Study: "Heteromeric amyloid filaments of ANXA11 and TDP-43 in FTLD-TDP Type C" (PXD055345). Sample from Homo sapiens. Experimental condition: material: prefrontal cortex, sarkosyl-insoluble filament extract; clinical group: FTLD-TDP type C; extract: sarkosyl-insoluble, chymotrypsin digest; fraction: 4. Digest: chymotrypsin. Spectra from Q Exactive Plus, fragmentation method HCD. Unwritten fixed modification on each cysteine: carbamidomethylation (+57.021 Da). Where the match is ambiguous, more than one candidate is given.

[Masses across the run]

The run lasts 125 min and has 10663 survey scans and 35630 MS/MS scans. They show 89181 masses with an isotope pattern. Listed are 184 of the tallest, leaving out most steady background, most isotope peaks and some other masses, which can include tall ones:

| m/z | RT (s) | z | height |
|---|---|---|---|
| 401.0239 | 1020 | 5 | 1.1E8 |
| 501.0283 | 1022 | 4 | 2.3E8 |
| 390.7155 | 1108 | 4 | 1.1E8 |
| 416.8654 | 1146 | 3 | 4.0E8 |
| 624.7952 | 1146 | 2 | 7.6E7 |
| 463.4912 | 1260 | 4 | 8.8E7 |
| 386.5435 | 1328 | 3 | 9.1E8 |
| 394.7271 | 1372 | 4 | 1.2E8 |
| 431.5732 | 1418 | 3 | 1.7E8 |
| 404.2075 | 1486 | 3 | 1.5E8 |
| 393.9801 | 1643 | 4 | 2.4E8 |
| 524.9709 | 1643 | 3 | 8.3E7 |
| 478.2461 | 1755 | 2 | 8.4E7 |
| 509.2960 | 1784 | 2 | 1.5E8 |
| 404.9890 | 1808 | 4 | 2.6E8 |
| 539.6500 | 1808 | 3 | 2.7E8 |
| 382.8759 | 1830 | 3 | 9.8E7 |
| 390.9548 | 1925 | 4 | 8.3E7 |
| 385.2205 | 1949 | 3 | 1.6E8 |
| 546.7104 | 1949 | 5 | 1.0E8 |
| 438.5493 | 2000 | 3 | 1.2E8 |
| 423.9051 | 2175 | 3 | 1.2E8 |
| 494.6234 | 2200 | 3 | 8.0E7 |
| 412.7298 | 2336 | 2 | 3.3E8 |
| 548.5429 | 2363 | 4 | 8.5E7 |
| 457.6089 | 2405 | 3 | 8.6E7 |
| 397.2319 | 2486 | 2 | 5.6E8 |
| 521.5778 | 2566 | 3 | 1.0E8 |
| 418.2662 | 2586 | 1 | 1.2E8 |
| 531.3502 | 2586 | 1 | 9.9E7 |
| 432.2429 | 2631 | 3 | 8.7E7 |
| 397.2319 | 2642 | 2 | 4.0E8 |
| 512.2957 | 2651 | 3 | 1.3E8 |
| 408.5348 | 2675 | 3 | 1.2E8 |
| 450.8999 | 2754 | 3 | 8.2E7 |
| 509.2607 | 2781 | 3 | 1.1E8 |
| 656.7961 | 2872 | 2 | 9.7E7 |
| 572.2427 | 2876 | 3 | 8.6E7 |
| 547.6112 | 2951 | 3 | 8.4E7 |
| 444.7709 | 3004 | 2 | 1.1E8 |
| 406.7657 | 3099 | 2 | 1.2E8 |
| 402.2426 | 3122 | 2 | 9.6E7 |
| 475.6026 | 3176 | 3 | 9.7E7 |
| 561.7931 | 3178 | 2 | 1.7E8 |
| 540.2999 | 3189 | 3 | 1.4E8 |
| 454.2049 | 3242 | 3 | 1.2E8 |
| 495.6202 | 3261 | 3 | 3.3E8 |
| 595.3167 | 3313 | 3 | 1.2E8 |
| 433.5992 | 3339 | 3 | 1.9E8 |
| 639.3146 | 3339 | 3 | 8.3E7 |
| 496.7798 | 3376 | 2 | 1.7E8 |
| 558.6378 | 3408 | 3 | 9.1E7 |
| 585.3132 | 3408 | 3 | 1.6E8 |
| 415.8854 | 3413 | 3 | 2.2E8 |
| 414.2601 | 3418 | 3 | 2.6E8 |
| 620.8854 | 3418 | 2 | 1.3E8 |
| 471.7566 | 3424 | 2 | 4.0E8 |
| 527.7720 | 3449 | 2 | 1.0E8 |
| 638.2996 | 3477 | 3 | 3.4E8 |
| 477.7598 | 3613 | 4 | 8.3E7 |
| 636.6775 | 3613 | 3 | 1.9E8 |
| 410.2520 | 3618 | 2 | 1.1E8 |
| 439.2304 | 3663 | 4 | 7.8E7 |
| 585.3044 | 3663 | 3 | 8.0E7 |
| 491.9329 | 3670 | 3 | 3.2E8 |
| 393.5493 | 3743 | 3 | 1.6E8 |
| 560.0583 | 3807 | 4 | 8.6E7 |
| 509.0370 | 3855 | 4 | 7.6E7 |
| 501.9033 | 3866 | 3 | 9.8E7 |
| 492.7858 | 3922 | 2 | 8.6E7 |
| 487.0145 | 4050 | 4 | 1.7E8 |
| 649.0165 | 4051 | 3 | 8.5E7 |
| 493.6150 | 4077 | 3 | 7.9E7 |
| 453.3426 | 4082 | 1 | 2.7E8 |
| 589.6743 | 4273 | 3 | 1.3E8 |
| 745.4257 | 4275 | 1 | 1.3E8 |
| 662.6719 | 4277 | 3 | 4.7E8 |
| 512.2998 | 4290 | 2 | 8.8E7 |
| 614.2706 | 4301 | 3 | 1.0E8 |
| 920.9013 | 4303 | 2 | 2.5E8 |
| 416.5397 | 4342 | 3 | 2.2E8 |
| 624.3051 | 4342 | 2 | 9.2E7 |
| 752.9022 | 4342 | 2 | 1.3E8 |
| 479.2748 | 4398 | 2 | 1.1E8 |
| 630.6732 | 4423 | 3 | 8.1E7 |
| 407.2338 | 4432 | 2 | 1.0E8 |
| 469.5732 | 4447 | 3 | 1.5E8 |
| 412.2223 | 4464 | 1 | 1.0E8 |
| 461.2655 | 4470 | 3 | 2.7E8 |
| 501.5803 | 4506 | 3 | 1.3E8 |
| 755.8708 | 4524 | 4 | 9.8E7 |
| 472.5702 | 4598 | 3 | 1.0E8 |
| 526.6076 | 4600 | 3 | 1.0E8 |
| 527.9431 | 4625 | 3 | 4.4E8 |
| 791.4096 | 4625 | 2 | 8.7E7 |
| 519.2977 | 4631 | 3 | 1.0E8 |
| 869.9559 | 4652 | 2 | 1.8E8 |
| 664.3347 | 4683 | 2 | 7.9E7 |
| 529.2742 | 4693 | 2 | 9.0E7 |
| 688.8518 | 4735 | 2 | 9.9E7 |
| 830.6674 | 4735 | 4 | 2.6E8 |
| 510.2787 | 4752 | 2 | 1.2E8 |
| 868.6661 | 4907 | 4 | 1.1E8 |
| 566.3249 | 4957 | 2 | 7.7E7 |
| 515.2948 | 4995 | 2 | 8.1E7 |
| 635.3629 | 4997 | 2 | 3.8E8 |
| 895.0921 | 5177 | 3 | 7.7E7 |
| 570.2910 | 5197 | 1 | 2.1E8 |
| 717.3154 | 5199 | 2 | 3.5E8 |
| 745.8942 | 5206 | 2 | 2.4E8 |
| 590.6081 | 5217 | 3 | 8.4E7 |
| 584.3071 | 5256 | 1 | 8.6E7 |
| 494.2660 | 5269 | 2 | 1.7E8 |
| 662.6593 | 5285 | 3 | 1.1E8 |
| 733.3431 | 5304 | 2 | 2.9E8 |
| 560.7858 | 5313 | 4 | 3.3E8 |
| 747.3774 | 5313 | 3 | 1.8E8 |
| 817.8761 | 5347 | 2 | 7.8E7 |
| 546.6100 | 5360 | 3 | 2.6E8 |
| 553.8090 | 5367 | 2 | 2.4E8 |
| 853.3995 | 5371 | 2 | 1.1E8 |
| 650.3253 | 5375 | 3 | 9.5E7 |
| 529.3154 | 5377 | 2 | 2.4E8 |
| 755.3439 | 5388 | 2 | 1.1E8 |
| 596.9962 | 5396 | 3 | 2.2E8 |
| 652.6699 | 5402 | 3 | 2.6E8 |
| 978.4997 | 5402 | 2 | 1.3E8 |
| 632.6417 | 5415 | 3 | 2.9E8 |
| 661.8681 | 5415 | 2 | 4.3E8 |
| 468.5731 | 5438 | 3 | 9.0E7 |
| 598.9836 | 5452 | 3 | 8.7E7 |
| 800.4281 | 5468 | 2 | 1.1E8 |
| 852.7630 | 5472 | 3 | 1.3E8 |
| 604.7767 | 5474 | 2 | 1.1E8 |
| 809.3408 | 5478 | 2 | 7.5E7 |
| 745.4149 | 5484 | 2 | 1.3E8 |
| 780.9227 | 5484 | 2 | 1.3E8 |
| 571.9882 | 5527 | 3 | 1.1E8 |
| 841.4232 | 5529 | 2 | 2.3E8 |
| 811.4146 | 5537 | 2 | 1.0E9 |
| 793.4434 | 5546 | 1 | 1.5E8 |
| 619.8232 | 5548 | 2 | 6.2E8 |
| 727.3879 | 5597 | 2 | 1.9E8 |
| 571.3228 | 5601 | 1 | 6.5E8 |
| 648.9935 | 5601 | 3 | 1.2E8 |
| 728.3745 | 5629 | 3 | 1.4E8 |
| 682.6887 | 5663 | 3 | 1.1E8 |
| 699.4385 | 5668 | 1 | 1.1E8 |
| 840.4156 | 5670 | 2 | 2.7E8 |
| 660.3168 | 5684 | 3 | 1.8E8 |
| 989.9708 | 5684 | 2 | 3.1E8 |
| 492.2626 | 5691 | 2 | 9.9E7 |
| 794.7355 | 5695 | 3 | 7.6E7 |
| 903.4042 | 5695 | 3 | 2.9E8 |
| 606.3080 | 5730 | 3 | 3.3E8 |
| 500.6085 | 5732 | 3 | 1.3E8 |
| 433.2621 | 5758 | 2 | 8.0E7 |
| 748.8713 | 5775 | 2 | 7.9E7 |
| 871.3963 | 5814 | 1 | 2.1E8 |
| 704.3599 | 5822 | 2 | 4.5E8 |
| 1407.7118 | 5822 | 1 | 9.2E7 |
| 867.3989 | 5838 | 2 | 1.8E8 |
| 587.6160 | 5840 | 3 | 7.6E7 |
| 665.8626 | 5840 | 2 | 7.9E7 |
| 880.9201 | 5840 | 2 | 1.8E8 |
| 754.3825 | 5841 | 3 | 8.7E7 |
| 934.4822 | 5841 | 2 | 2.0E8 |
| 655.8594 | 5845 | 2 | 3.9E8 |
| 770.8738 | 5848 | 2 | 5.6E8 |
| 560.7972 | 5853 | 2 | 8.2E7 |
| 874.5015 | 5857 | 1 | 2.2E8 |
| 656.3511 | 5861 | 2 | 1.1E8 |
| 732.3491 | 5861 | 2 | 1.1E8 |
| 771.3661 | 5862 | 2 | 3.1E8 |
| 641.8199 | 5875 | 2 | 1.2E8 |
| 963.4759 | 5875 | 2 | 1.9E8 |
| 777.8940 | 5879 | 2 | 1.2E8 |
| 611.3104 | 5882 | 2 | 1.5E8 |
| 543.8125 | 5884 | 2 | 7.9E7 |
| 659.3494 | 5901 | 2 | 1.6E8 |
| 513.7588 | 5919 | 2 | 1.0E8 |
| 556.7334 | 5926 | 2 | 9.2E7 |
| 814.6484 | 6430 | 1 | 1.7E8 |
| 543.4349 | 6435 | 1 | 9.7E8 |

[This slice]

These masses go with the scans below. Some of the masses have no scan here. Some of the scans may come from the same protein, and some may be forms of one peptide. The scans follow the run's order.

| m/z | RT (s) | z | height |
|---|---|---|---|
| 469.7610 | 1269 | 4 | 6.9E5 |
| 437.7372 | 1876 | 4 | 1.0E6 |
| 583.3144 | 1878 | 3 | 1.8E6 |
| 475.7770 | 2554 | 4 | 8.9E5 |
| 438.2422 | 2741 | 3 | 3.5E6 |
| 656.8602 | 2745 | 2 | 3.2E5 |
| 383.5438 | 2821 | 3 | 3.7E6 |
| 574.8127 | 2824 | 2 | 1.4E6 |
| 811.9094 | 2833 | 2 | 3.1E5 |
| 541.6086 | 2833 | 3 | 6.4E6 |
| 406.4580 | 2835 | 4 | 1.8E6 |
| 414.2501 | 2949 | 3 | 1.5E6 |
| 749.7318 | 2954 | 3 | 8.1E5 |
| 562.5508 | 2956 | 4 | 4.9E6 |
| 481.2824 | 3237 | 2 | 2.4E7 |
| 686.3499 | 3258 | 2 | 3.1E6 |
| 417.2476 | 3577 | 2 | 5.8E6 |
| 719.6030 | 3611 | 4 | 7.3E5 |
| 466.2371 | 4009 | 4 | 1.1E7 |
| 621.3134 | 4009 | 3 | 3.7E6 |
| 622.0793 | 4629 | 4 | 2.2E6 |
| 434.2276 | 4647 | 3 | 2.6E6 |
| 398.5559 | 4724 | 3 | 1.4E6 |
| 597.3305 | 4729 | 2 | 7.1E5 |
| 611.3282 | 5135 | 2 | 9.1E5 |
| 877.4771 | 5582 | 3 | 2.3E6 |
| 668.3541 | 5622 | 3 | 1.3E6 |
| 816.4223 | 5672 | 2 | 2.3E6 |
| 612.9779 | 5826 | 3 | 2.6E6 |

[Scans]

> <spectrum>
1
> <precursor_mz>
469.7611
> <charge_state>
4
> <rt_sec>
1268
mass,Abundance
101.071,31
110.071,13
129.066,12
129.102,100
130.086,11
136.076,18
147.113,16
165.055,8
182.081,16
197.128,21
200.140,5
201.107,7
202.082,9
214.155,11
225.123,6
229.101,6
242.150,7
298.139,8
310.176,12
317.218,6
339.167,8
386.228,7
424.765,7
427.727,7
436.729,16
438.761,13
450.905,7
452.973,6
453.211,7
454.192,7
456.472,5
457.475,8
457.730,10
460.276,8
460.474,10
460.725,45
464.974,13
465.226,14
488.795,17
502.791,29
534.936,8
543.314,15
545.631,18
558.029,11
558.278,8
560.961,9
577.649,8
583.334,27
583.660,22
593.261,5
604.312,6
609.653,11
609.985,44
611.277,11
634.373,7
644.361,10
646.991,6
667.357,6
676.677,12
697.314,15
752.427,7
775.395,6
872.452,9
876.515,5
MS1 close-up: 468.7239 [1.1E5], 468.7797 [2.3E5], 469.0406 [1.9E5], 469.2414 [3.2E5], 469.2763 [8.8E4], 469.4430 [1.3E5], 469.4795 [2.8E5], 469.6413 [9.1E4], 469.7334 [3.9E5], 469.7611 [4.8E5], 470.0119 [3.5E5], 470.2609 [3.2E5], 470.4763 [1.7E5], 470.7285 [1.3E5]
Matched peaks: y1 (147.113) | y3 (317.218) | y5 (543.314) | y6 (644.361) | y7 (775.395) | y8 (872.452) | y8 2+ (436.729) | y14 3+ (545.631) | b2 (129.066) | b3 (242.150) | b9 2+ (502.791) | b12 2+ (667.357) | y1-H2O (129.102) | y1-NH3 (130.086) | y8-H2O 2+ (427.727) | a2 (101.071) | a3 (214.155) | int. PEA (298.139) | H immonium (110.071)
Likeliest peptide: GAIVRQKNHPMTPEAVK, 0.99
From: Peroxisomal multifunctional enzyme type 2 (HSD17B4, P51659)

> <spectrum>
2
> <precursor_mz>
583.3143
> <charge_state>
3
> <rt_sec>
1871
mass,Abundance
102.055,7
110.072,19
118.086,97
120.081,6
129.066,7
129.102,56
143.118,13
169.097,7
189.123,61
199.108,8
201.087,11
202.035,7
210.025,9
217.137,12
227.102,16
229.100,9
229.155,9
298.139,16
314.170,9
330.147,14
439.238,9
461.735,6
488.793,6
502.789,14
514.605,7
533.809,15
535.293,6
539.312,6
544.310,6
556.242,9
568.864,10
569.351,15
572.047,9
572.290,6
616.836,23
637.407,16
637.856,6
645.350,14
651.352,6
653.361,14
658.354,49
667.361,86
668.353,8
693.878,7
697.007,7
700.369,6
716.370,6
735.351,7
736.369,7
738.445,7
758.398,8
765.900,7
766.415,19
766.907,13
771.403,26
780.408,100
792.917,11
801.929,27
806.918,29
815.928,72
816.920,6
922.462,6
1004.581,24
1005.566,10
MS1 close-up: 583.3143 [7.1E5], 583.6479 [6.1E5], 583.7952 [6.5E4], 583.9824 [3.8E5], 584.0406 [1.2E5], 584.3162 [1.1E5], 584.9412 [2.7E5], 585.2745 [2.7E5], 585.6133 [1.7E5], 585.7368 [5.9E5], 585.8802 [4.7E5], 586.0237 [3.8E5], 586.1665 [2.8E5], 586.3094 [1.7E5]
Against scan 1, the neutral mass is about 128.09 Da lighter. Shared peaks include that scan's b2, b9 2+ and b12 2+. Shifted by that mass: scan 1's y3 to 189.123 (y2 here).
Matched peaks: y1 (118.086) | y2 (189.123) | b2 (129.066) | b9 (1004.581) | b9 2+ (502.789) | b11 2+ (616.836) | b12 2+ (667.361) | b14 2+ (780.408) | b15 2+ (815.928) | y14-NH3 2+ (801.929) | b12-H2O 2+ (658.354) | b14-H2O 2+ (771.403) | b15-H2O 2+ (806.918) | int. TP (199.108) | int. EA (201.087) | int. PE (227.102) | int. PM (229.100) | int. PEA (298.139) | int. PMT (330.147) | int. PMTPE (556.242) | E immonium (102.055) | H immonium (110.072)
Likeliest peptide: GAIVRQKNHPMTPEAV, 0.90
From: Peroxisomal multifunctional enzyme type 2 (HSD17B4, P51659)

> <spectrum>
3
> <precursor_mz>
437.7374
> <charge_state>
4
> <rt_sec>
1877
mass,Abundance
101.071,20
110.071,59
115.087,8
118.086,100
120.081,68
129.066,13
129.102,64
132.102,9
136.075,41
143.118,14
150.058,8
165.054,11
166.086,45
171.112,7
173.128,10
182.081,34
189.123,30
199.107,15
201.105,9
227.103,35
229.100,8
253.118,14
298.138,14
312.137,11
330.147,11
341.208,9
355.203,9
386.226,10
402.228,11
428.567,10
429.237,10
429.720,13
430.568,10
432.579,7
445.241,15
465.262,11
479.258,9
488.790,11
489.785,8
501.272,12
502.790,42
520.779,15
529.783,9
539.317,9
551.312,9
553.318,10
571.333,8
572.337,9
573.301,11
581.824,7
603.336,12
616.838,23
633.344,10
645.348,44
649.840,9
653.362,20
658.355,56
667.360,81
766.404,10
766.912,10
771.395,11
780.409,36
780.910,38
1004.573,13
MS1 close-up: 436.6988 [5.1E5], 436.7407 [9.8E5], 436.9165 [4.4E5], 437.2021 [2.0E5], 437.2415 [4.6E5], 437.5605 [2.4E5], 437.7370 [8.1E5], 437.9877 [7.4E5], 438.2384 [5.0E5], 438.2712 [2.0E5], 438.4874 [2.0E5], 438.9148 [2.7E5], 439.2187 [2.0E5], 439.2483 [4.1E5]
The same neutral mass as scan 2, at another charge and at about the same time. The peaks in common include scan 2's b2, b9, b9 2+, b11 2+, b12 2+, b14 2+, y1 and y2.
Matched peaks: y1 (118.086) | y2 (189.123) | b2 (129.066) | b9 (1004.573) | b9 2+ (502.790) | b10 2+ (551.312) | b11 2+ (616.838) | b12 2+ (667.360) | b12 3+ (445.241) | b14 2+ (780.409) | y2-H2O (171.112) | b12-H2O 2+ (658.355) | b14-H2O 2+ (771.395) | a2 (101.071) | int. PEA (298.138) | int. PMT-H2O (312.137) | int. PMT (330.147) | H immonium (110.071) | b14 2+ 13C (780.910)
Likeliest peptide: GAIVRQKNHPMTPEAV, 0.90
From: Peroxisomal multifunctional enzyme type 2 (HSD17B4, P51659)

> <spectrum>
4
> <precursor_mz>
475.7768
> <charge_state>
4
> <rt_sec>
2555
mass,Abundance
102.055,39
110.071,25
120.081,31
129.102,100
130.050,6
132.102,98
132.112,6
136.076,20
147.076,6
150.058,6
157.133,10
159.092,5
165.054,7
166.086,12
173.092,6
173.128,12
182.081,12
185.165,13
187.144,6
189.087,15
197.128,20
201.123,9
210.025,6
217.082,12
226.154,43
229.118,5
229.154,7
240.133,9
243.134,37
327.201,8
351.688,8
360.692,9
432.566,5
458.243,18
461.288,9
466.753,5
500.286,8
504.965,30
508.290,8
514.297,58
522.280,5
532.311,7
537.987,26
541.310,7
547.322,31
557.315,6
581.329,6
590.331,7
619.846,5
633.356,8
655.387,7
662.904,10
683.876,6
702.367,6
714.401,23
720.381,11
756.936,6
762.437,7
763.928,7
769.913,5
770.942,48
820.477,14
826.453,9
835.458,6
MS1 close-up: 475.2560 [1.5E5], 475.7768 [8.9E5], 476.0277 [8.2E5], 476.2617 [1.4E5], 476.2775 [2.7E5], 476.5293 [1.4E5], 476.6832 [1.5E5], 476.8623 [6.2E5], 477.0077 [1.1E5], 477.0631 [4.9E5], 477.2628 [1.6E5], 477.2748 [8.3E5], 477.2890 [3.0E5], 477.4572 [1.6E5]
Matched peaks: y1 (132.102) | b2 (217.082) | b3 2+ (173.092) | b8 2+ (500.286) | b12 2+ (714.401) | b13 2+ (770.942) | b13 3+ (514.297) | b14 2+ (820.477) | b14 3+ (547.322) | b15 3+ (590.331) | y2-H2O (243.134) | b10-NH3 2+ (619.846) | a2 (189.087) | E immonium (102.055)
Likeliest peptide: SEKERQIKKQTALVEL, 0.90
From: Albumin (ALB, P02768)

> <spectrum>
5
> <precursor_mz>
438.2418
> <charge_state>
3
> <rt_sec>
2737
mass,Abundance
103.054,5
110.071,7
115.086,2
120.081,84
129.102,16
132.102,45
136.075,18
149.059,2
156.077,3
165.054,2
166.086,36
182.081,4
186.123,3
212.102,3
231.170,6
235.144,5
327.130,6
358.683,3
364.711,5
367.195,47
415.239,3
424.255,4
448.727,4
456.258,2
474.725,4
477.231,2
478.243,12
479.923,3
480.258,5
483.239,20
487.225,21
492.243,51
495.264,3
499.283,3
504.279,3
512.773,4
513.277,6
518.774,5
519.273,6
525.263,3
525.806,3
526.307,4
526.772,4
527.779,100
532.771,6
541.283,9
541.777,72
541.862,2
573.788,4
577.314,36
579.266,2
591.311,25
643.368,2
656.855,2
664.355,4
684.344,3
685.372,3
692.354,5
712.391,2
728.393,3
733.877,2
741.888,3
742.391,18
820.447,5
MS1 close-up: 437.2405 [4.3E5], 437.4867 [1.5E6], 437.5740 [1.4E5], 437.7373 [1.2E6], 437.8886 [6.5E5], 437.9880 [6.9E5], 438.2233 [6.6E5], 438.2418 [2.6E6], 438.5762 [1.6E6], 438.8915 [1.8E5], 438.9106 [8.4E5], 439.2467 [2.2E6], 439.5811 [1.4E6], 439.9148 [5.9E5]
Matched peaks: y1 (132.102) | y2 (231.170) | b6 2+ (367.195) | b7 2+ (448.727) | b8 2+ (492.243) | b9 2+ (541.777) | b10 2+ (591.311) | b4-NH3 (504.279) | b6-NH3 2+ (358.683) | b8-H2O 2+ (483.239) | b9-H2O 2+ (532.771) | parent 2+ (656.855) | H immonium (110.071) | Y immonium (136.075)
Likeliest peptide: ARRHPDYSVVL, 0.99
From: Albumin (ALB, P02768)

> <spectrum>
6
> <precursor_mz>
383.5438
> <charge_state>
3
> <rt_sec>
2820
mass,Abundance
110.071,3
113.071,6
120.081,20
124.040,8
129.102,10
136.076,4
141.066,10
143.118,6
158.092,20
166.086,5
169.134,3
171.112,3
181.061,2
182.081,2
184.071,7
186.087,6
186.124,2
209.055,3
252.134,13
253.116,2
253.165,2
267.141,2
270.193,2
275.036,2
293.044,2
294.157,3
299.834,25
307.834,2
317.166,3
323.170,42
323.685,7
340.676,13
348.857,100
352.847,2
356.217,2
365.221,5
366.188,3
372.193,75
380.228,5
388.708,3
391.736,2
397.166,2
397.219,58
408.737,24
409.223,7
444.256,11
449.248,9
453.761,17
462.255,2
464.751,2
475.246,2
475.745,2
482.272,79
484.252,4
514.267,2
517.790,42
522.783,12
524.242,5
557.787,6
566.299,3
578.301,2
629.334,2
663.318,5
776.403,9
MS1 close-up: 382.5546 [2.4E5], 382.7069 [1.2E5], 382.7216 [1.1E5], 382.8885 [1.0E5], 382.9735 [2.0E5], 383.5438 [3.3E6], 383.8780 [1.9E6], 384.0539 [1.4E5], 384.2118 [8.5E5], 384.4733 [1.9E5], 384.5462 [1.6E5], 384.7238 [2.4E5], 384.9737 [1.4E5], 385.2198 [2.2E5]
Matched peaks: y1 (166.086) | y2 (253.116) | y3 (409.223) | y4 (524.242) | y5 2+ (340.676) | y6 2+ (397.219) | y7 2+ (453.761) | y8 2+ (482.272) | y9 2+ (517.790) | b2 (186.087) | y5-NH3 (663.318) | y6-NH3 (776.403) | y6-NH3 2+ (388.708) | a2 (158.092) | F immonium (120.081)
Likeliest peptide: NAGILRDRSF, 0.99
From: Peroxisomal multifunctional enzyme type 2 (HSD17B4, P51659)

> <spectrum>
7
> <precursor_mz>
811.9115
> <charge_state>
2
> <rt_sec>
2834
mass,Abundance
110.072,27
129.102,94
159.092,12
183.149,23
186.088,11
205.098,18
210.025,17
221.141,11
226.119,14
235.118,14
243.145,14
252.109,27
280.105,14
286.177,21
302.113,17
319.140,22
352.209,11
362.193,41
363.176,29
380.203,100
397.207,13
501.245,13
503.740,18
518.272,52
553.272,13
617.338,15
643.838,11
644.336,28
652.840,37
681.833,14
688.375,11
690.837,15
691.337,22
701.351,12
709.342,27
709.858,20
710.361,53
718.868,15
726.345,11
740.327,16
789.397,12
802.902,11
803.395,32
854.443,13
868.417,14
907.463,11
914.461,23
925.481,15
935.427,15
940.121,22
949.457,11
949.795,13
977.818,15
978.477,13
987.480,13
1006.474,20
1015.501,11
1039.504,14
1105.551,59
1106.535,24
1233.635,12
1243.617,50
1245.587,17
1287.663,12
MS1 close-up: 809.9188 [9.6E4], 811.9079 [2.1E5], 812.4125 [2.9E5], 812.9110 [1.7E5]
Matched peaks: y1 (205.098) | y2 (319.140) | y4 (518.272) | y5 (617.338) | y6 (688.375) | y8 (914.461) | y9 (1015.501) | y11 (1243.617) | y12 2+ (690.837) | b2 (243.145) | b3 (380.203) | b6 (709.342) | b8 (935.427) | b9 (1006.474) | b9 2+ (503.740) | b10 (1105.551) | b10 2+ (553.272) | b11 (1233.635) | b12 2+ (652.840) | b13 2+ (709.858) | y2-NH3 (302.113) | y4-NH3 (501.245) | y12-H2O 2+ (681.833) | b2-NH3 (226.119) | b3-H2O (362.193) | b3-NH3 (363.176) | b6-H2O (691.337) | b12-NH3 (1287.663) | b12-H2O 2+ (643.838) | b12-NH3 2+ (644.336) | b13-NH3 2+ (701.351) | a3 (352.209) | a9 (978.477) | parent-H2O 2+ (802.902) | parent-NH3 2+ (803.395) | int. AN (186.088) | int. HP (235.118) | int. NH (252.109) | int. PEAV (397.207) | H immonium (110.072) | W immonium (159.092)
Likeliest peptide: KNHPMTPEAVKANW, 0.99
From: Peroxisomal multifunctional enzyme type 2 (HSD17B4, P51659)

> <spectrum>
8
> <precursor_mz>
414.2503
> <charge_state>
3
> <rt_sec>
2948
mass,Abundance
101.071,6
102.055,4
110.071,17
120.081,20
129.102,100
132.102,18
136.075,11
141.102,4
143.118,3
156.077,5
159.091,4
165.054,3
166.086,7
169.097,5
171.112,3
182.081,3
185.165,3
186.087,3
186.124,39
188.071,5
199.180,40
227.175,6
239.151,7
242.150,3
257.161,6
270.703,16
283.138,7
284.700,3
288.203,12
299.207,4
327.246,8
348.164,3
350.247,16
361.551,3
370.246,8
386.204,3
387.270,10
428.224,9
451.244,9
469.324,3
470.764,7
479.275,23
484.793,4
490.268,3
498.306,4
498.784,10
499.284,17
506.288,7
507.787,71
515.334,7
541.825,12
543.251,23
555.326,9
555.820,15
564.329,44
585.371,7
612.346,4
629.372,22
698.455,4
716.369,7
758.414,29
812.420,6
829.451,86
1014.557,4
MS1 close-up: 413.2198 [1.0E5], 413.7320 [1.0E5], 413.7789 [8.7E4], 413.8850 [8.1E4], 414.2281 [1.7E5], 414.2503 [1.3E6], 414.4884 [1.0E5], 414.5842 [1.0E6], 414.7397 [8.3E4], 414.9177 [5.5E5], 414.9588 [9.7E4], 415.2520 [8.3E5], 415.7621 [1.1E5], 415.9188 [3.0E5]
Matched peaks: y1 (132.102) | y2 (288.203) | y3 (387.270) | y4 (515.334) | y5 (629.372) | y6 (758.414) | y7 (829.451) | y8 2+ (479.275) | y9 2+ (507.787) | y10 2+ (564.329) | b2 (227.175) | b10 2+ (555.326) | y3-NH3 (370.246) | y4-NH3 (498.306) | y5-NH3 (612.346) | y7-NH3 (812.420) | y8-NH3 2+ (470.764) | y9-H2O 2+ (498.784) | y10-NH3 2+ (555.820) | a2 (199.180) | int. LG-CO (143.118) | int. LG (171.112) | int. GK (186.124) | int. GKA (257.161) | int. LGK (299.207) | int. GKAE (386.204) | Q immonium (101.071) | E immonium (102.055)
Likeliest peptide: ILGKAENQVRL, 0.99
From: Neurofascin (NFASC, O94856)

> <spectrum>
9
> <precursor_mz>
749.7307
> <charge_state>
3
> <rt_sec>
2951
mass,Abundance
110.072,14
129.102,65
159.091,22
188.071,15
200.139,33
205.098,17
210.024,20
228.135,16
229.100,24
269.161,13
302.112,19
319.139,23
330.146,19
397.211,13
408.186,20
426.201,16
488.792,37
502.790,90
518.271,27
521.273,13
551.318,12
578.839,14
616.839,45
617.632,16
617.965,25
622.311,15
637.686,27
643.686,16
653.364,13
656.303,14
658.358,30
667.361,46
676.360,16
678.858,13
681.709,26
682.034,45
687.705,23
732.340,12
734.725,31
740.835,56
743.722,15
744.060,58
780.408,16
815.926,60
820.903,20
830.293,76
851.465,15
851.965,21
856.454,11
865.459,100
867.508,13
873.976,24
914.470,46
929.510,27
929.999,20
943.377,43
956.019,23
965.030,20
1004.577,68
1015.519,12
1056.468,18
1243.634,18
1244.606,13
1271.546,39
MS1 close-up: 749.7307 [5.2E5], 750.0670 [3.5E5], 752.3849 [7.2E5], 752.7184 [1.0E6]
Compared with scan 1, this peptide measures about 371.15 Da heavier. Shared peaks include that scan's b9 2+ and b12 2+. Moved by the same mass, divided by the ion's charge: that scan's y1 to 518.271 (y4 here), y5 to 914.470 (y8 here), y6 to 1015.519 (y9 here), y8 2+ to 622.311 (y11 2+ here).
Matched peaks: y1 (205.098) | y2 (319.139) | y4 (518.271) | y8 (914.470) | y9 (1015.519) | y11 2+ (622.311) | b8 (867.508) | b9 (1004.577) | b9 2+ (502.790) | b10 2+ (551.318) | b11 2+ (616.839) | b12 2+ (667.361) | b14 2+ (780.408) | b15 2+ (815.926) | b16 2+ (865.459) | b17 2+ (929.510) | b18 2+ (965.030) | y2-NH3 (302.112) | b12-H2O 2+ (658.358) | b16-H2O 2+ (856.454) | b18-H2O 2+ (956.019) | parent-H2O 3+ (743.722) | parent-NH3 3+ (744.060) | int. KA (200.139) | int. PM (229.100) | int. PMT (330.146) | int. PEAV (397.211) | H immonium (110.072) | W immonium (159.091)
Likeliest peptide: GAIVRQKNHPMTPEAVKANW, 0.99
From: Peroxisomal multifunctional enzyme type 2 (HSD17B4, P51659)

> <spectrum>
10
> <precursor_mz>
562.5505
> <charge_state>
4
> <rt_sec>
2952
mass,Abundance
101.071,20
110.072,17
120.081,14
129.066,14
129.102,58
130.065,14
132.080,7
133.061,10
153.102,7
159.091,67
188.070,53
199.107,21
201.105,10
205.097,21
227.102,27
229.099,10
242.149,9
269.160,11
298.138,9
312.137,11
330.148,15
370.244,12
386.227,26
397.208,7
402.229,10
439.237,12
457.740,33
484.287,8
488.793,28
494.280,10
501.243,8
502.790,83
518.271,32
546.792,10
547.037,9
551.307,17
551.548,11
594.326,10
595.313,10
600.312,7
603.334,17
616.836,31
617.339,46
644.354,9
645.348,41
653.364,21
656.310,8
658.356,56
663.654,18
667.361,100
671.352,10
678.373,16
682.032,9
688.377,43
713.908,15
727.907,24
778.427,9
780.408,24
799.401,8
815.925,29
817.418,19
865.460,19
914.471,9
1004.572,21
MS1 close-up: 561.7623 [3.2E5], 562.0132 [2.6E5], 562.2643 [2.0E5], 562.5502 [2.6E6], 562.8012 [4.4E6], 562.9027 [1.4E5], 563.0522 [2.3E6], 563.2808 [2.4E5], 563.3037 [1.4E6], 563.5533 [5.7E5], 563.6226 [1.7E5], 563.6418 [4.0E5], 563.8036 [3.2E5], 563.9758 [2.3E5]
The same neutral mass as scan 9, in a different charge state and at about the same time. Recurring here: that scan's b11 2+, b12 2+, b14 2+, b15 2+, b16 2+, y1, y4 and y8.
Matched peaks: y1 (205.097) | y4 (518.271) | y5 (617.339) | y6 (688.377) | y7 (817.418) | y8 (914.471) | y8 2+ (457.740) | b2 (129.066) | b3 (242.149) | b9 (1004.572) | b9 2+ (502.790) | b11 2+ (616.836) | b12 2+ (667.361) | b14 2+ (780.408) | b15 2+ (815.925) | b16 2+ (865.460) | y4-NH3 (501.243) | y5-NH3 (600.312) | y6-NH3 (671.352) | y7-H2O (799.401) | b9-NH3 2+ (494.280) | b12-H2O 2+ (658.356) | a2 (101.071) | int. TP (199.107) | int. PM-CO (201.105) | int. PE (227.102) | int. PM (229.099) | int. PEA (298.138) | int. PMT-H2O (312.137) | int. PMT (330.148) | int. AVKA (370.244) | int. PEAV (397.208) | H immonium (110.072) | W immonium (159.091)
Likeliest peptide: GAIVRQKNHPMTPEAVKANW, 0.99
From: Peroxisomal multifunctional enzyme type 2 (HSD17B4, P51659)

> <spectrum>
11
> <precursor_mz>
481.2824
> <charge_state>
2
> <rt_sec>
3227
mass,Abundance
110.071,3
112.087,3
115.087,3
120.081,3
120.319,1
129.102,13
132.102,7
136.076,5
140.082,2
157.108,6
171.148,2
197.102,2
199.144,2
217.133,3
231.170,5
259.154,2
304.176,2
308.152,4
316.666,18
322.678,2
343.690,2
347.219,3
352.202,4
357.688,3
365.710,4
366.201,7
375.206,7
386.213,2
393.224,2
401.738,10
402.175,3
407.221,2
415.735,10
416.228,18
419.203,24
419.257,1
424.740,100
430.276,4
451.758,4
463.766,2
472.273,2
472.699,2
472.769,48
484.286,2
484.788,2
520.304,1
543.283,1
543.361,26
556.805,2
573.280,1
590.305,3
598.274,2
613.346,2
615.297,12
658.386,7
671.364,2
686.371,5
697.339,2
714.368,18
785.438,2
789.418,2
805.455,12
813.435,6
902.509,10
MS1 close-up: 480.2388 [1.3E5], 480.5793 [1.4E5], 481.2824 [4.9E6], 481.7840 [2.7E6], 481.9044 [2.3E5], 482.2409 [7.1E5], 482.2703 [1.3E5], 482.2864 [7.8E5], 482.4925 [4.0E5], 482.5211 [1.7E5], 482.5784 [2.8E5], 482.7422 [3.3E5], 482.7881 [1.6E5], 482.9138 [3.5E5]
Matched peaks: y1 (132.102) | y2 (231.170) | y5 (543.361) | y6 (658.386) | y7 (805.455) | b2 (304.176) | b3 (419.203) | b5 2+ (316.666) | b6 2+ (366.201) | b7 2+ (415.735) | b3-NH3 (402.175) | b5-NH3 (615.297) | b5-NH3 2+ (308.152) | b6-NH3 (714.368) | b6-NH3 2+ (357.688) | b7-NH3 (813.435) | b7-NH3 2+ (407.221) | parent-H2O 2+ (472.273) | parent-NH3 2+ (472.769) | int. VV-CO (171.148) | int. VV (199.144) | R-NH3 immonium (112.087) | F immonium (120.081)
Likeliest peptide: RFDGRVVL, 0.99
From: Peroxisomal multifunctional enzyme type 2 (HSD17B4, P51659)

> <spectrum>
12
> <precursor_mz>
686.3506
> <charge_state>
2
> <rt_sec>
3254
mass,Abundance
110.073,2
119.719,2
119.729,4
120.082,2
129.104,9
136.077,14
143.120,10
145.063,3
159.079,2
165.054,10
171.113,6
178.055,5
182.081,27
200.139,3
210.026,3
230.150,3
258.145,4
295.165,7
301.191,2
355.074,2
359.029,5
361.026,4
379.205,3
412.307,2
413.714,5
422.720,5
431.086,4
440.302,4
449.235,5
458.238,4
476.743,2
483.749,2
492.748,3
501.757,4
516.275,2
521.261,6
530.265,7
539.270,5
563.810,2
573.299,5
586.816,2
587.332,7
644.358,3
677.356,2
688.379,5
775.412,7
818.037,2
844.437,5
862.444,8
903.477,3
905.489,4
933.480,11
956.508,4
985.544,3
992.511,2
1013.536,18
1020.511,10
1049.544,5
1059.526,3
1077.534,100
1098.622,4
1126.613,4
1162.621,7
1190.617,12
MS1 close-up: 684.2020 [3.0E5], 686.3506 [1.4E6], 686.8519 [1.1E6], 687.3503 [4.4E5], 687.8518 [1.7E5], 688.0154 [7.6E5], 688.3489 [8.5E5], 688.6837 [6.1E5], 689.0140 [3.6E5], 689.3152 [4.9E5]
Matched peaks: y1 (182.081) | y2 (295.165) | b5 (587.332) | b6 (688.379) | b7 (775.412) | b8 (862.444) | b9 (933.480) | b10 (1020.511) | b11 (1077.534) | b11 2+ (539.270) | b12 (1190.617) | b7-H2O 2+ (379.205) | b8-H2O (844.437) | b8-H2O 2+ (422.720) | b9-H2O 2+ (458.238) | b10-CH4SO (956.508) | b10-H2O 2+ (501.757) | b11-CH4SO (1013.536) | b11-H2O (1059.526) | b11-H2O 2+ (530.265) | b12-CH4SO (1126.613) | a9 (905.489) | a10 (992.511) | a11 (1049.544) | a12 (1162.621) | int. GI (171.113) | int. SGI (258.145) | Y immonium (136.077)
Likeliest peptide: GRIIM(+15.99)TSSASGIY, 0.99
From: Peroxisomal multifunctional enzyme type 2 (HSD17B4, P51659)

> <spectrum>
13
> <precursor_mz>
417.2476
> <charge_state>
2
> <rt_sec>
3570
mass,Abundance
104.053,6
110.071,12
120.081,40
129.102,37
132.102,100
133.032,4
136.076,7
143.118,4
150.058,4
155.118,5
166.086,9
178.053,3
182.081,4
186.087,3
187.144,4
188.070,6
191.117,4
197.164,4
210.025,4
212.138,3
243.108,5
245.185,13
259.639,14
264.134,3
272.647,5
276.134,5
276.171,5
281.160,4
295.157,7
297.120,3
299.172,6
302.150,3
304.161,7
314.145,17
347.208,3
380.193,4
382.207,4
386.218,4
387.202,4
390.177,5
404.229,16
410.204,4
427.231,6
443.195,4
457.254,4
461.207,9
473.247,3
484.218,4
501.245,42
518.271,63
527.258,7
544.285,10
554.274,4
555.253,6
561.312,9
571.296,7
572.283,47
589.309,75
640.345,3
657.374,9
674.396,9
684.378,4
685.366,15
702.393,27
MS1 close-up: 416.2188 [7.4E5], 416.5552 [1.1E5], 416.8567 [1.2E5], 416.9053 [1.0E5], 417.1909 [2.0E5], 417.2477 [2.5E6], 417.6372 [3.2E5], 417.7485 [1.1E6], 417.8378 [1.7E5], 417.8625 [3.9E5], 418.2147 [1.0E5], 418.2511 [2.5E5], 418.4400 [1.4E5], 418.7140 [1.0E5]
Matched peaks: y1 (132.102) | y2 (245.185) | b2 (276.171) | b3 (404.229) | b4 (518.271) | b4 2+ (259.639) | b5 (589.309) | b5 2+ (295.157) | b6 (702.393) | b3-H2O (386.218) | b3-NH3 (387.202) | b4-NH3 (501.245) | b5-H2O (571.296) | b5-NH3 (572.283) | b6-H2O (684.378) | b6-NH3 (685.366) | a5 (561.312) | a6 (674.396) | int. NA (186.087) | int. QN (243.108) | int. FQ (276.134) | int. NAL (299.172) | int. QNA (314.145) | int. FQN (390.177) | int. QNAL (427.231) | F immonium (120.081)
Likeliest peptide: KFQNALL, 0.70 or KFGANAIL, 0.05
More than one peptide fits the precursor and some of the fragments.
From: Albumin (ALB, P02768), if the peptide is right

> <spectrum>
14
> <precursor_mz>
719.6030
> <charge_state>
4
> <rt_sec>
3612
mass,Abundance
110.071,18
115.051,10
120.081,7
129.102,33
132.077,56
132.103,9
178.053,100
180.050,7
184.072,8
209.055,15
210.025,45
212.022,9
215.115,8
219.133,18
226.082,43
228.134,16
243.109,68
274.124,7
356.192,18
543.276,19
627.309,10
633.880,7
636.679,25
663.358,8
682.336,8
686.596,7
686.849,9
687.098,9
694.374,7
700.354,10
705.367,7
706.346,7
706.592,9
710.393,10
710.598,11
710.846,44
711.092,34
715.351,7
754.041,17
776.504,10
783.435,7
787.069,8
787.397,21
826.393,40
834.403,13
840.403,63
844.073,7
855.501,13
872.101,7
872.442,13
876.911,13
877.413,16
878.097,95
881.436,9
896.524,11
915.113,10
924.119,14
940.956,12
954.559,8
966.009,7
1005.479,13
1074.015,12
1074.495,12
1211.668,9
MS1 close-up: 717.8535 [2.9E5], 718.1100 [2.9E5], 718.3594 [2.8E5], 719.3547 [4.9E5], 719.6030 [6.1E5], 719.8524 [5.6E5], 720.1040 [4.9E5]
Matched peaks: y1 (132.103) | y2 (219.133) | y10 2+ (627.309) | y14 2+ (826.393) | y15 2+ (876.911) | y16 2+ (940.956) | y17 2+ (1005.479) | y18 2+ (1074.015) | y19 3+ (754.041) | y20 3+ (787.069) | y21 3+ (840.403) | y22 3+ (878.097) | b2 (243.109) | b3 (356.192) | b23 3+ (915.113) | b2-NH3 (226.082) | a2 (215.115) | H immonium (110.071) | y20 3+ 13C (787.397) | y15 2+ 13C (877.413)
Likeliest peptide: NQLCVLHEKTPVSDRVTKCCTESL via the M+1 peak, 0.99
From: Albumin (ALB, P02768)

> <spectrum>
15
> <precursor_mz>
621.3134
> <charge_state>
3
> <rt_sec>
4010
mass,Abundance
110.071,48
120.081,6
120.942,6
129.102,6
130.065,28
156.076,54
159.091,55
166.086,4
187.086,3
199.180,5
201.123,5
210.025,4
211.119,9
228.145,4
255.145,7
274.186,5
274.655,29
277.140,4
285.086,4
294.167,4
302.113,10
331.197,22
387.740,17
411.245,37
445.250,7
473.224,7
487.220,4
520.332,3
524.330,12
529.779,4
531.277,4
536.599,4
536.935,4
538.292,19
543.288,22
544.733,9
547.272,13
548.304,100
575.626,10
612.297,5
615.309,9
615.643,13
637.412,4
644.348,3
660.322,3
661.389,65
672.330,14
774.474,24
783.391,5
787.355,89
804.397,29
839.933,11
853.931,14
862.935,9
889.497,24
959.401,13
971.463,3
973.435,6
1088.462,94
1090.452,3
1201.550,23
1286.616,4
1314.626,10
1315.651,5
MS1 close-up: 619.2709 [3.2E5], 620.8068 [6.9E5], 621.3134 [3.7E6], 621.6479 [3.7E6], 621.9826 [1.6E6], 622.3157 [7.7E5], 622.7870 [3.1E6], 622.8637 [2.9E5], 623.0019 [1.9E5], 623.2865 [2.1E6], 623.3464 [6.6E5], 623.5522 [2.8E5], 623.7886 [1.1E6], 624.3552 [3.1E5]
Matched peaks: y1 (156.076) | y2 (255.145) | y3 (411.245) | y4 (548.304) | y4 2+ (274.655) | y5 (661.389) | y5 2+ (331.197) | y6 (774.474) | y6 2+ (387.740) | y7 (889.497) | y7 2+ (445.250) | y8 2+ (538.292) | y10 2+ (660.322) | b2 (228.145) | b5 (543.288) | b6 (672.330) | b7 (787.355) | b8 (973.435) | b8 2+ (487.220) | b9 (1088.462) | b9 2+ (544.733) | b10 (1201.550) | b11 (1314.626) | b13 2+ (804.397) | b14 2+ (853.931) | y4-NH3 (531.277) | y8-NH3 2+ (529.779) | b2-NH3 (211.119) | parent-H2O 3+ (615.309) | parent-NH3 3+ (615.643) | int. IS (201.123) | int. HR (294.167) | int. DW (302.113) | int. IIHR (520.332) | H immonium (110.071) | W immonium (159.091)
Likeliest peptide: ARISDEDWDIIHRVH, 0.99
From: Peroxisomal multifunctional enzyme type 2 (HSD17B4, P51659)

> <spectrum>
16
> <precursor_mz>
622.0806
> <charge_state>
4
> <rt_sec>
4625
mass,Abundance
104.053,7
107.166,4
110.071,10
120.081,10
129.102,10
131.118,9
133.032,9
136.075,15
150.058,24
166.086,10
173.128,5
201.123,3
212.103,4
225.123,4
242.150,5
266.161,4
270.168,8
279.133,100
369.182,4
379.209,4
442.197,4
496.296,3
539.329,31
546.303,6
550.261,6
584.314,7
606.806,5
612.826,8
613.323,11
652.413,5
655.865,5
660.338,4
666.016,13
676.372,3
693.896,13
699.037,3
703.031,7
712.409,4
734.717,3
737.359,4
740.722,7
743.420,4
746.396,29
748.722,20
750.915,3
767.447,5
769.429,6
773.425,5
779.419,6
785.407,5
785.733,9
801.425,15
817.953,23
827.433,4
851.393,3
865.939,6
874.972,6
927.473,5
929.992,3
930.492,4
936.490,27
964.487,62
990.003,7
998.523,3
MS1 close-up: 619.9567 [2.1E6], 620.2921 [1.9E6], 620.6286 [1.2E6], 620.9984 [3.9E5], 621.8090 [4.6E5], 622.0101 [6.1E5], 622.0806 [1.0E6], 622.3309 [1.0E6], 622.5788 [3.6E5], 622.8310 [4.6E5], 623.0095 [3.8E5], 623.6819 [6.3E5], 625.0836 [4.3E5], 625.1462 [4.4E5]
Matched peaks: y1 (150.058) | y11 2+ (655.865) | y12 2+ (712.409) | y13 2+ (769.429) | y14 2+ (817.953) | y15 2+ (874.972) | y17 2+ (990.003) | y17 3+ (660.338) | y18 3+ (703.031) | y19 3+ (748.722) | b2 (242.150) | b3 (379.209) | b6 (737.359) | b6 2+ (369.182) | b7 (851.393) | b19 3+ (746.396) | b20 3+ (779.419) | b2-NH3 (225.123) | M immonium (104.053) | H immonium (110.071)
Likeliest peptide: LQHKDDNPNLPRLVRPEVDVM, 0.99
From: Albumin (ALB, P02768)

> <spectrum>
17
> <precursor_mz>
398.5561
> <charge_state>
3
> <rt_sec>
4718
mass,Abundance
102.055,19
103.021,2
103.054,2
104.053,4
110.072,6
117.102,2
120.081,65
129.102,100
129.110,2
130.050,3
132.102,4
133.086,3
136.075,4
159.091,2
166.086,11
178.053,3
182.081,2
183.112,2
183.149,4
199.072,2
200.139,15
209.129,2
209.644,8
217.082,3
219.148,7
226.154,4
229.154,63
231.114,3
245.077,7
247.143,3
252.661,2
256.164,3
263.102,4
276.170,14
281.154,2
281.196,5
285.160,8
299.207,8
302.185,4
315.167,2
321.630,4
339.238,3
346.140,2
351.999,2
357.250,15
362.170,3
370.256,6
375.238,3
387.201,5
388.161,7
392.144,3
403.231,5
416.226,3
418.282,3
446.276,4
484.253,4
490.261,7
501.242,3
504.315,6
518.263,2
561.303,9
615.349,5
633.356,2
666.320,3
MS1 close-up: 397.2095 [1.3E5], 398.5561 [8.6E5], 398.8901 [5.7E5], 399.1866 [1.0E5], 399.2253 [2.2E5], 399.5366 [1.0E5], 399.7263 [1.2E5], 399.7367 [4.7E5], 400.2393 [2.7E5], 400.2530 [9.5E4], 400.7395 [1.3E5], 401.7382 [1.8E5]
Matched peaks: y1 (132.102) | y2 (229.154) | y3 (357.250) | y4 (504.315) | y4 2+ (252.661) | y5 (633.356) | b2 (200.139) | b3 (299.207) | b4 (446.276) | b5 (561.303) | b5 2+ (281.154) | y3-H2O (339.238) | y5-H2O (615.349) | b2-NH3 (183.112) | b3-H2O (281.196) | a4 (418.282) | int. VFD (362.170) | int. KVF (375.238) | int. FDE (392.144) | int. KVFD (490.261) | E immonium (102.055) | F immonium (120.081)
Likeliest peptide: AKVFDEFKPL, 0.99
From: Albumin (ALB, P02768)

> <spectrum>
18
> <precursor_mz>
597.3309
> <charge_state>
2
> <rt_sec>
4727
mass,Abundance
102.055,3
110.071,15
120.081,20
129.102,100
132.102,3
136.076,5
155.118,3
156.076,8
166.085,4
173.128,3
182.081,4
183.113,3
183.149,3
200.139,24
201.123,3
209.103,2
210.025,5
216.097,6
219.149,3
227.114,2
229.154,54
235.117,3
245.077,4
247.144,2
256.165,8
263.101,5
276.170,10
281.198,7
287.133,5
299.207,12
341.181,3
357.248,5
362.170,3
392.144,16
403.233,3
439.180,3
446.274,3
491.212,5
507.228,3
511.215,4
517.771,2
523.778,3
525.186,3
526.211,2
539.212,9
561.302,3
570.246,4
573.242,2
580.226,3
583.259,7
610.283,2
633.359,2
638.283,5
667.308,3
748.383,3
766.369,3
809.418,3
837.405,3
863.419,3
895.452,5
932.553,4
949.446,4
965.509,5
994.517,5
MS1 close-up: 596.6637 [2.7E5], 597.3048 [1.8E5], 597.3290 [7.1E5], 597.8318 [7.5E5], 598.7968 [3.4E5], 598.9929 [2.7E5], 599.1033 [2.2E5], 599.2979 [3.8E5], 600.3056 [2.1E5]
Same neutral mass as scan 17, in a different charge state and at about the same time. Shared peaks include scan 17's b2, b3, b4, b5, y1, y2, y3 and y5.
Matched peaks: y1 (132.102) | y2 (229.154) | y3 (357.248) | y5 (633.359) | y6 (748.383) | y7 (895.452) | y8 (994.517) | b2 (200.139) | b3 (299.207) | b4 (446.274) | b5 (561.302) | b7 (837.405) | b8 (965.509) | b2-NH3 (183.113) | b3-H2O (281.198) | a7 (809.418) | int. VFD (362.170) | int. FDE (392.144) | int. VFDE (491.212) | int. FDEF (539.212) | E immonium (102.055) | F immonium (120.081)
Likeliest peptide: AKVFDEFKPL, 0.99
From: Albumin (ALB, P02768)

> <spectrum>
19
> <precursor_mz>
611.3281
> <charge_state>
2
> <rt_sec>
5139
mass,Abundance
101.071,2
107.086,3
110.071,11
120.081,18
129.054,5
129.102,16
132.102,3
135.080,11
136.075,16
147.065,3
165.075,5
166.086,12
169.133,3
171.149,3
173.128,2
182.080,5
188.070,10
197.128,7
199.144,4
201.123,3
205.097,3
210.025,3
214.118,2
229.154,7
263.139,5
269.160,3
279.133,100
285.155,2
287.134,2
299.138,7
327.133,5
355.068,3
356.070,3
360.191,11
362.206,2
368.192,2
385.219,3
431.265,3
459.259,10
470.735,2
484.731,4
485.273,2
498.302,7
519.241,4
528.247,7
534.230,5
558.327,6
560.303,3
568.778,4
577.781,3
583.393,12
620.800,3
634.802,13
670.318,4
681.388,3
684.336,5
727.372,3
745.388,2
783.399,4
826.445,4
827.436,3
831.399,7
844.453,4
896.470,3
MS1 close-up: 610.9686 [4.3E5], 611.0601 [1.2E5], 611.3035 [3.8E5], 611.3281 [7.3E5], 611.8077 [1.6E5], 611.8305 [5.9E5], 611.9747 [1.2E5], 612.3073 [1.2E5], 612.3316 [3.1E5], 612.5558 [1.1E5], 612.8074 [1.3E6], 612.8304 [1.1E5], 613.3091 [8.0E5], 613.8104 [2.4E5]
Matched peaks: y1 (182.080) | y2 (279.133) | b2 (199.144) | b5 (485.273) | b7 (681.388) | b8 (844.453) | y3-H2O (360.191) | b8-H2O (826.445) | a2 (171.149) | int. VGQ (285.155) | int. GQT (287.134) | int. VYV (362.206) | int. PVYV (459.259) | Q immonium (101.071) | Y immonium (136.075)
Likeliest peptide: VVGQTPVYVPY, 0.99
From: Neurofascin (NFASC, O94856)

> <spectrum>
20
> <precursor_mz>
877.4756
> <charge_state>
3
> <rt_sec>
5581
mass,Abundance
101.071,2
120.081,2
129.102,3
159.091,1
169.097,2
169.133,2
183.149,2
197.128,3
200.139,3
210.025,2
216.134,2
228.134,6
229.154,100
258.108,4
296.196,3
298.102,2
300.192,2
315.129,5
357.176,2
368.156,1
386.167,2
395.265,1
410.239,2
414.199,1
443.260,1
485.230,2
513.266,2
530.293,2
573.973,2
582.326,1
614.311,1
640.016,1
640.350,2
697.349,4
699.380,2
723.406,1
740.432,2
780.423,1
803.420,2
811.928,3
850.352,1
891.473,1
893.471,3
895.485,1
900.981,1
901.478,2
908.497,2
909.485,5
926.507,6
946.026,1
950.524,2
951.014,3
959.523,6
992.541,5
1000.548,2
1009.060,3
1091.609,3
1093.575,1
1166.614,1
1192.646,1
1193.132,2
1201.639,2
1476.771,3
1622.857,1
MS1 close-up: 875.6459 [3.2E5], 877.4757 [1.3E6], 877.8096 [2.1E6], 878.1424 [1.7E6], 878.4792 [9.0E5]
Matched peaks: y2 (229.154) | y3 (300.192) | y6 (614.311) | b2 (228.134) | b4 (443.260) | b5 (530.293) | b7 (740.432) | b8 (926.507) | b14 (1622.857) | b14 2+ (811.928) | b17 2+ (959.523) | b18 2+ (1009.060) | b22 2+ (1201.639) | b5-NH3 (513.266) | b7-NH3 (723.406) | b8-H2O (908.497) | b8-NH3 (909.485) | b14-NH3 2+ (803.420) | b16-H2O 2+ (900.981) | b16-NH3 2+ (901.478) | b17-H2O 2+ (950.524) | b17-NH3 2+ (951.014) | b18-NH3 2+ (1000.548) | b22-NH3 2+ (1193.132) | a1 (101.071) | a2 (200.139) | int. AP (169.097) | int. PV-CO (169.133) | int. PV (197.128) | int. SK (216.134) | int. QE (258.108) | int. PVV (296.196) | int. QEG (315.129) | int. ENL (357.176) | int. QEGA (386.167) | int. PVVV (395.265) | int. VQEG (414.199) | int. PKENL (582.326) | int. PKENLD (697.349) | W immonium (159.091)
Likeliest peptide: QVSKSPLWPKENLDPVVVQEGAPL, 0.90
From: Neurofascin (NFASC, O94856)

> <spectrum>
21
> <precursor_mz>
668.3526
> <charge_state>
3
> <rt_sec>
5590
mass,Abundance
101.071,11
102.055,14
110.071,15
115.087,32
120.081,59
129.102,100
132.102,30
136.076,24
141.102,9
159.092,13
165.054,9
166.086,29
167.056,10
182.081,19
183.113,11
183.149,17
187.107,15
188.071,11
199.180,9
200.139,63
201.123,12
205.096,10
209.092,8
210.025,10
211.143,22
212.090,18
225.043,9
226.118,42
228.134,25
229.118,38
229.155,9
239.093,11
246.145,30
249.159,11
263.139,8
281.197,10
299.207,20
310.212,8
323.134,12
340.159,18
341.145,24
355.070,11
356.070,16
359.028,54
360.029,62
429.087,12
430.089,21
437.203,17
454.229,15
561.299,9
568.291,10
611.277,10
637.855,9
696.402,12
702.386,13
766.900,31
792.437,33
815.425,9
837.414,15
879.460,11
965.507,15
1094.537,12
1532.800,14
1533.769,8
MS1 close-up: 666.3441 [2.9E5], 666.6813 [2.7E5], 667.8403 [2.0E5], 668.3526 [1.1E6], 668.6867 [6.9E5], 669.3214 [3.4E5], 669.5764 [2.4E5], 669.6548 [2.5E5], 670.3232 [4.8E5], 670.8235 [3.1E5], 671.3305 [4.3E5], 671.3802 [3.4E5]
Relative to scan 18, the neutral mass is about 809.39 Da heavier. Shared peaks include scan 18's b2, b3, b5, b7, b8 and y1.
Matched peaks: y1 (132.102) | y2 (246.145) | b2 (200.139) | b3 (299.207) | b5 (561.299) | b7 (837.414) | b8 (965.507) | b11 2+ (637.855) | b12 2+ (702.386) | b13 (1532.800) | b13 2+ (766.900) | b14 2+ (815.425) | b15 2+ (879.460) | y2-H2O (228.134) | y2-NH3 (229.118) | y4-NH3 (454.229) | b2-NH3 (183.113) | b3-H2O (281.197) | b3-H2O 2+ (141.102) | int. PLV (310.212) | int. PQN (340.159) | Q immonium (101.071) | E immonium (102.055) | F immonium (120.081)
Likeliest peptide: AKVFDEFKPLVEEPQNL, 0.99
From: Albumin (ALB, P02768)

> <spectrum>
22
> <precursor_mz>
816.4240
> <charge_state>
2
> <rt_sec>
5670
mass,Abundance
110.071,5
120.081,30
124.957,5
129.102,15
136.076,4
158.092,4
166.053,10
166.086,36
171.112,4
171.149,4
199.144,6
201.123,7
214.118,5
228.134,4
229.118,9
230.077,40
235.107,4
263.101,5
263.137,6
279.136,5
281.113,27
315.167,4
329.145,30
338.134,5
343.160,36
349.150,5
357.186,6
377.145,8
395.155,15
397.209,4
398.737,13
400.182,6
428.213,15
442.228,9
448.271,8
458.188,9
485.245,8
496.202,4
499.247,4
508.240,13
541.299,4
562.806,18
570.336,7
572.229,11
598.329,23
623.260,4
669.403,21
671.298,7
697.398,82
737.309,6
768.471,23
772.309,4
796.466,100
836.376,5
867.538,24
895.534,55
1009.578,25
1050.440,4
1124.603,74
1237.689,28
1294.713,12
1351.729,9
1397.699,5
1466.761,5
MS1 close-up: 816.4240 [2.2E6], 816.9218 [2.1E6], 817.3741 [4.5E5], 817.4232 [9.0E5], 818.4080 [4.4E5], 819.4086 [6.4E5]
Matched peaks: y1 (166.086) | y2 (281.113) | y3 (338.134) | y4 (395.155) | y5 (508.240) | y6 (623.260) | y7 (737.309) | y8 (836.376) | b3 (357.186) | b5 (485.245) | b6 (598.329) | b7 (697.398) | b8 (796.466) | b8 2+ (398.737) | b9 (895.534) | b9 2+ (448.271) | b10 (1009.578) | b11 (1124.603) | b11 2+ (562.806) | b12 (1237.689) | b13 (1294.713) | b14 (1351.729) | b15 (1466.761) | y2-H2O (263.101) | y4-H2O (377.145) | a6 (570.336) | a7 (669.403) | a8 (768.471) | a9 (867.538) | int. LG (171.112) | int. VV-CO (171.149) | int. VV (199.144) | int. DL-CO (201.123) | int. VN (214.118) | int. LGG (228.134) | int. DL (229.118) | int. ND (230.077) | int. VND (329.145) | int. NDL (343.160) | int. NDLG (400.182) | int. VVND (428.213) | int. VNDL (442.228) | F immonium (120.081)
Likeliest peptide: AERGALVVVNDLGGDF, 0.99
From: Peroxisomal multifunctional enzyme type 2 (HSD17B4, P51659)

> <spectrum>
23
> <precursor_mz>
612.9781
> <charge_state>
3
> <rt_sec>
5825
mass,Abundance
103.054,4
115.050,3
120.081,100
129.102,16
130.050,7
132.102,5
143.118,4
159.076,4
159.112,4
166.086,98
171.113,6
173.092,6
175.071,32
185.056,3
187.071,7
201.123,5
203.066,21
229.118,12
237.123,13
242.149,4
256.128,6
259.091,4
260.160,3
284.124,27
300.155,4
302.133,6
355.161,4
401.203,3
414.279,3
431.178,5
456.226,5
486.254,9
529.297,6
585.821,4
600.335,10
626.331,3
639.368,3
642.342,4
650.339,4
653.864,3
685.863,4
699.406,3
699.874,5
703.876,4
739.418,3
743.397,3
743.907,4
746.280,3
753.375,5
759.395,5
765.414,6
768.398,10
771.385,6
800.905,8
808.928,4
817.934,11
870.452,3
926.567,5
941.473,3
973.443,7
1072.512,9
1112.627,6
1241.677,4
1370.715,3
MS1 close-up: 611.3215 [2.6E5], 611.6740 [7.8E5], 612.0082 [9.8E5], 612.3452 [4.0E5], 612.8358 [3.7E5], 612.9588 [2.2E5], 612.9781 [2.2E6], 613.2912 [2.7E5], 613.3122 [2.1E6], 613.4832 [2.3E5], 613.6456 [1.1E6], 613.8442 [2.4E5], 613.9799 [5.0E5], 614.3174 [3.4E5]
Matched peaks: y1 (166.086) | y2 (237.123) | y7 (765.414) | y13 2+ (703.876) | y14 2+ (768.398) | y15 2+ (817.934) | b2 (203.066) | b3 (302.133) | b4 (431.178) | b7 (746.280) | b9 (973.443) | b10 (1072.512) | b14 2+ (743.397) | b15 2+ (800.905) | y14-H2O 2+ (759.395) | y15-H2O 2+ (808.928) | b2-H2O (185.056) | b3-H2O (284.124) | a2 (175.071) | int. EG-CO (159.076) | int. TA (173.092) | int. EG (187.071) | int. VE-CO (201.123) | int. VE (229.118) | int. EE (259.091) | int. ALD (300.155) | int. TALD (401.203) | F immonium (120.081)
Likeliest peptide: DSVEEGEKVVKTALDAF, 0.99
From: Peroxisomal multifunctional enzyme type 2 (HSD17B4, P51659)

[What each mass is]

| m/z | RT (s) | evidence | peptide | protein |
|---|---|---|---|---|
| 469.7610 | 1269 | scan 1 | GAIVRQKNHPMTPEAVK | HSD17B4 |
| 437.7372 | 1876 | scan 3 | GAIVRQKNHPMTPEAV | HSD17B4 |
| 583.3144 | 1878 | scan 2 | GAIVRQKNHPMTPEAV | HSD17B4 |
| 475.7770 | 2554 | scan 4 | SEKERQIKKQTALVEL | ALB |
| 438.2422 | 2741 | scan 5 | ARRHPDYSVVL | ALB |
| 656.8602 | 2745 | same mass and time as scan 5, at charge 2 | ARRHPDYSVVL | ALB |
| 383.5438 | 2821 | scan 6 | NAGILRDRSF | HSD17B4 |
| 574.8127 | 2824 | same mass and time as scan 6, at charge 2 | NAGILRDRSF | HSD17B4 |
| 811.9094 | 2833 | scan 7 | KNHPMTPEAVKANW | HSD17B4 |
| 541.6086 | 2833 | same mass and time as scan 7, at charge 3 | KNHPMTPEAVKANW | HSD17B4 |
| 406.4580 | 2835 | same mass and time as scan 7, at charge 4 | KNHPMTPEAVKANW | HSD17B4 |
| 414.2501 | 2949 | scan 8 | ILGKAENQVRL | NFASC |
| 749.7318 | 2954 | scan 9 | GAIVRQKNHPMTPEAVKANW | HSD17B4 |
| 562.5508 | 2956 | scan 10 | GAIVRQKNHPMTPEAVKANW | HSD17B4 |
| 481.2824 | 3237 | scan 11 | RFDGRVVL | HSD17B4 |
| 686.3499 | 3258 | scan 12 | GRIIM(+15.99)TSSASGIY | HSD17B4 |
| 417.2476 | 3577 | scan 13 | KFQNALL (uncertain) | ALB, if the peptide is right |
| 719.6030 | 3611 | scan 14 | NQLCVLHEKTPVSDRVTKCCTESL via the M+1 peak | ALB |
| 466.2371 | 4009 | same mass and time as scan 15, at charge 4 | ARISDEDWDIIHRVH | HSD17B4 |
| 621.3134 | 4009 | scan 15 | ARISDEDWDIIHRVH | HSD17B4 |
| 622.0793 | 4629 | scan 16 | LQHKDDNPNLPRLVRPEVDVM | ALB |
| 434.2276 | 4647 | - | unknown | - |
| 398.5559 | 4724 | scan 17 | AKVFDEFKPL | ALB |
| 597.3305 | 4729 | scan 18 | AKVFDEFKPL | ALB |
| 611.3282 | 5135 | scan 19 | VVGQTPVYVPY | NFASC |
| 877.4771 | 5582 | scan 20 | QVSKSPLWPKENLDPVVVQEGAPL | NFASC |
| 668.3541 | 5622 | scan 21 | AKVFDEFKPLVEEPQNL | ALB |
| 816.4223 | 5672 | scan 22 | AERGALVVVNDLGGDF | HSD17B4 |
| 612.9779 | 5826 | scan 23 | DSVEEGEKVVKTALDAF | HSD17B4 |

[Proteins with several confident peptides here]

- Scans 1, 2, 3, 6, 7, 9, 10, 11, 12, 15, 22 and 23: 10 peptides of Peroxisomal multifunctional enzyme type 2 (HSD17B4, P51659). These scans cover residues 6-13, 30-45, 74-90, 99-123, 144-156 and 254-273 of its 736 residues.
- Scans 4, 5, 14, 16, 17, 18 and 21: 6 peptides of Albumin (ALB, P02768). These scans cover residues 127-147, 359-369, 395-411, 482-505 and 541-556 of its 609 residues. Scan 13 may belong here too.
- Scans 8, 19 and 20: 3 peptides of Neurofascin (NFASC, O94856). These scans cover residues 135-158, 506-516 and 787-797 of its 1347 residues.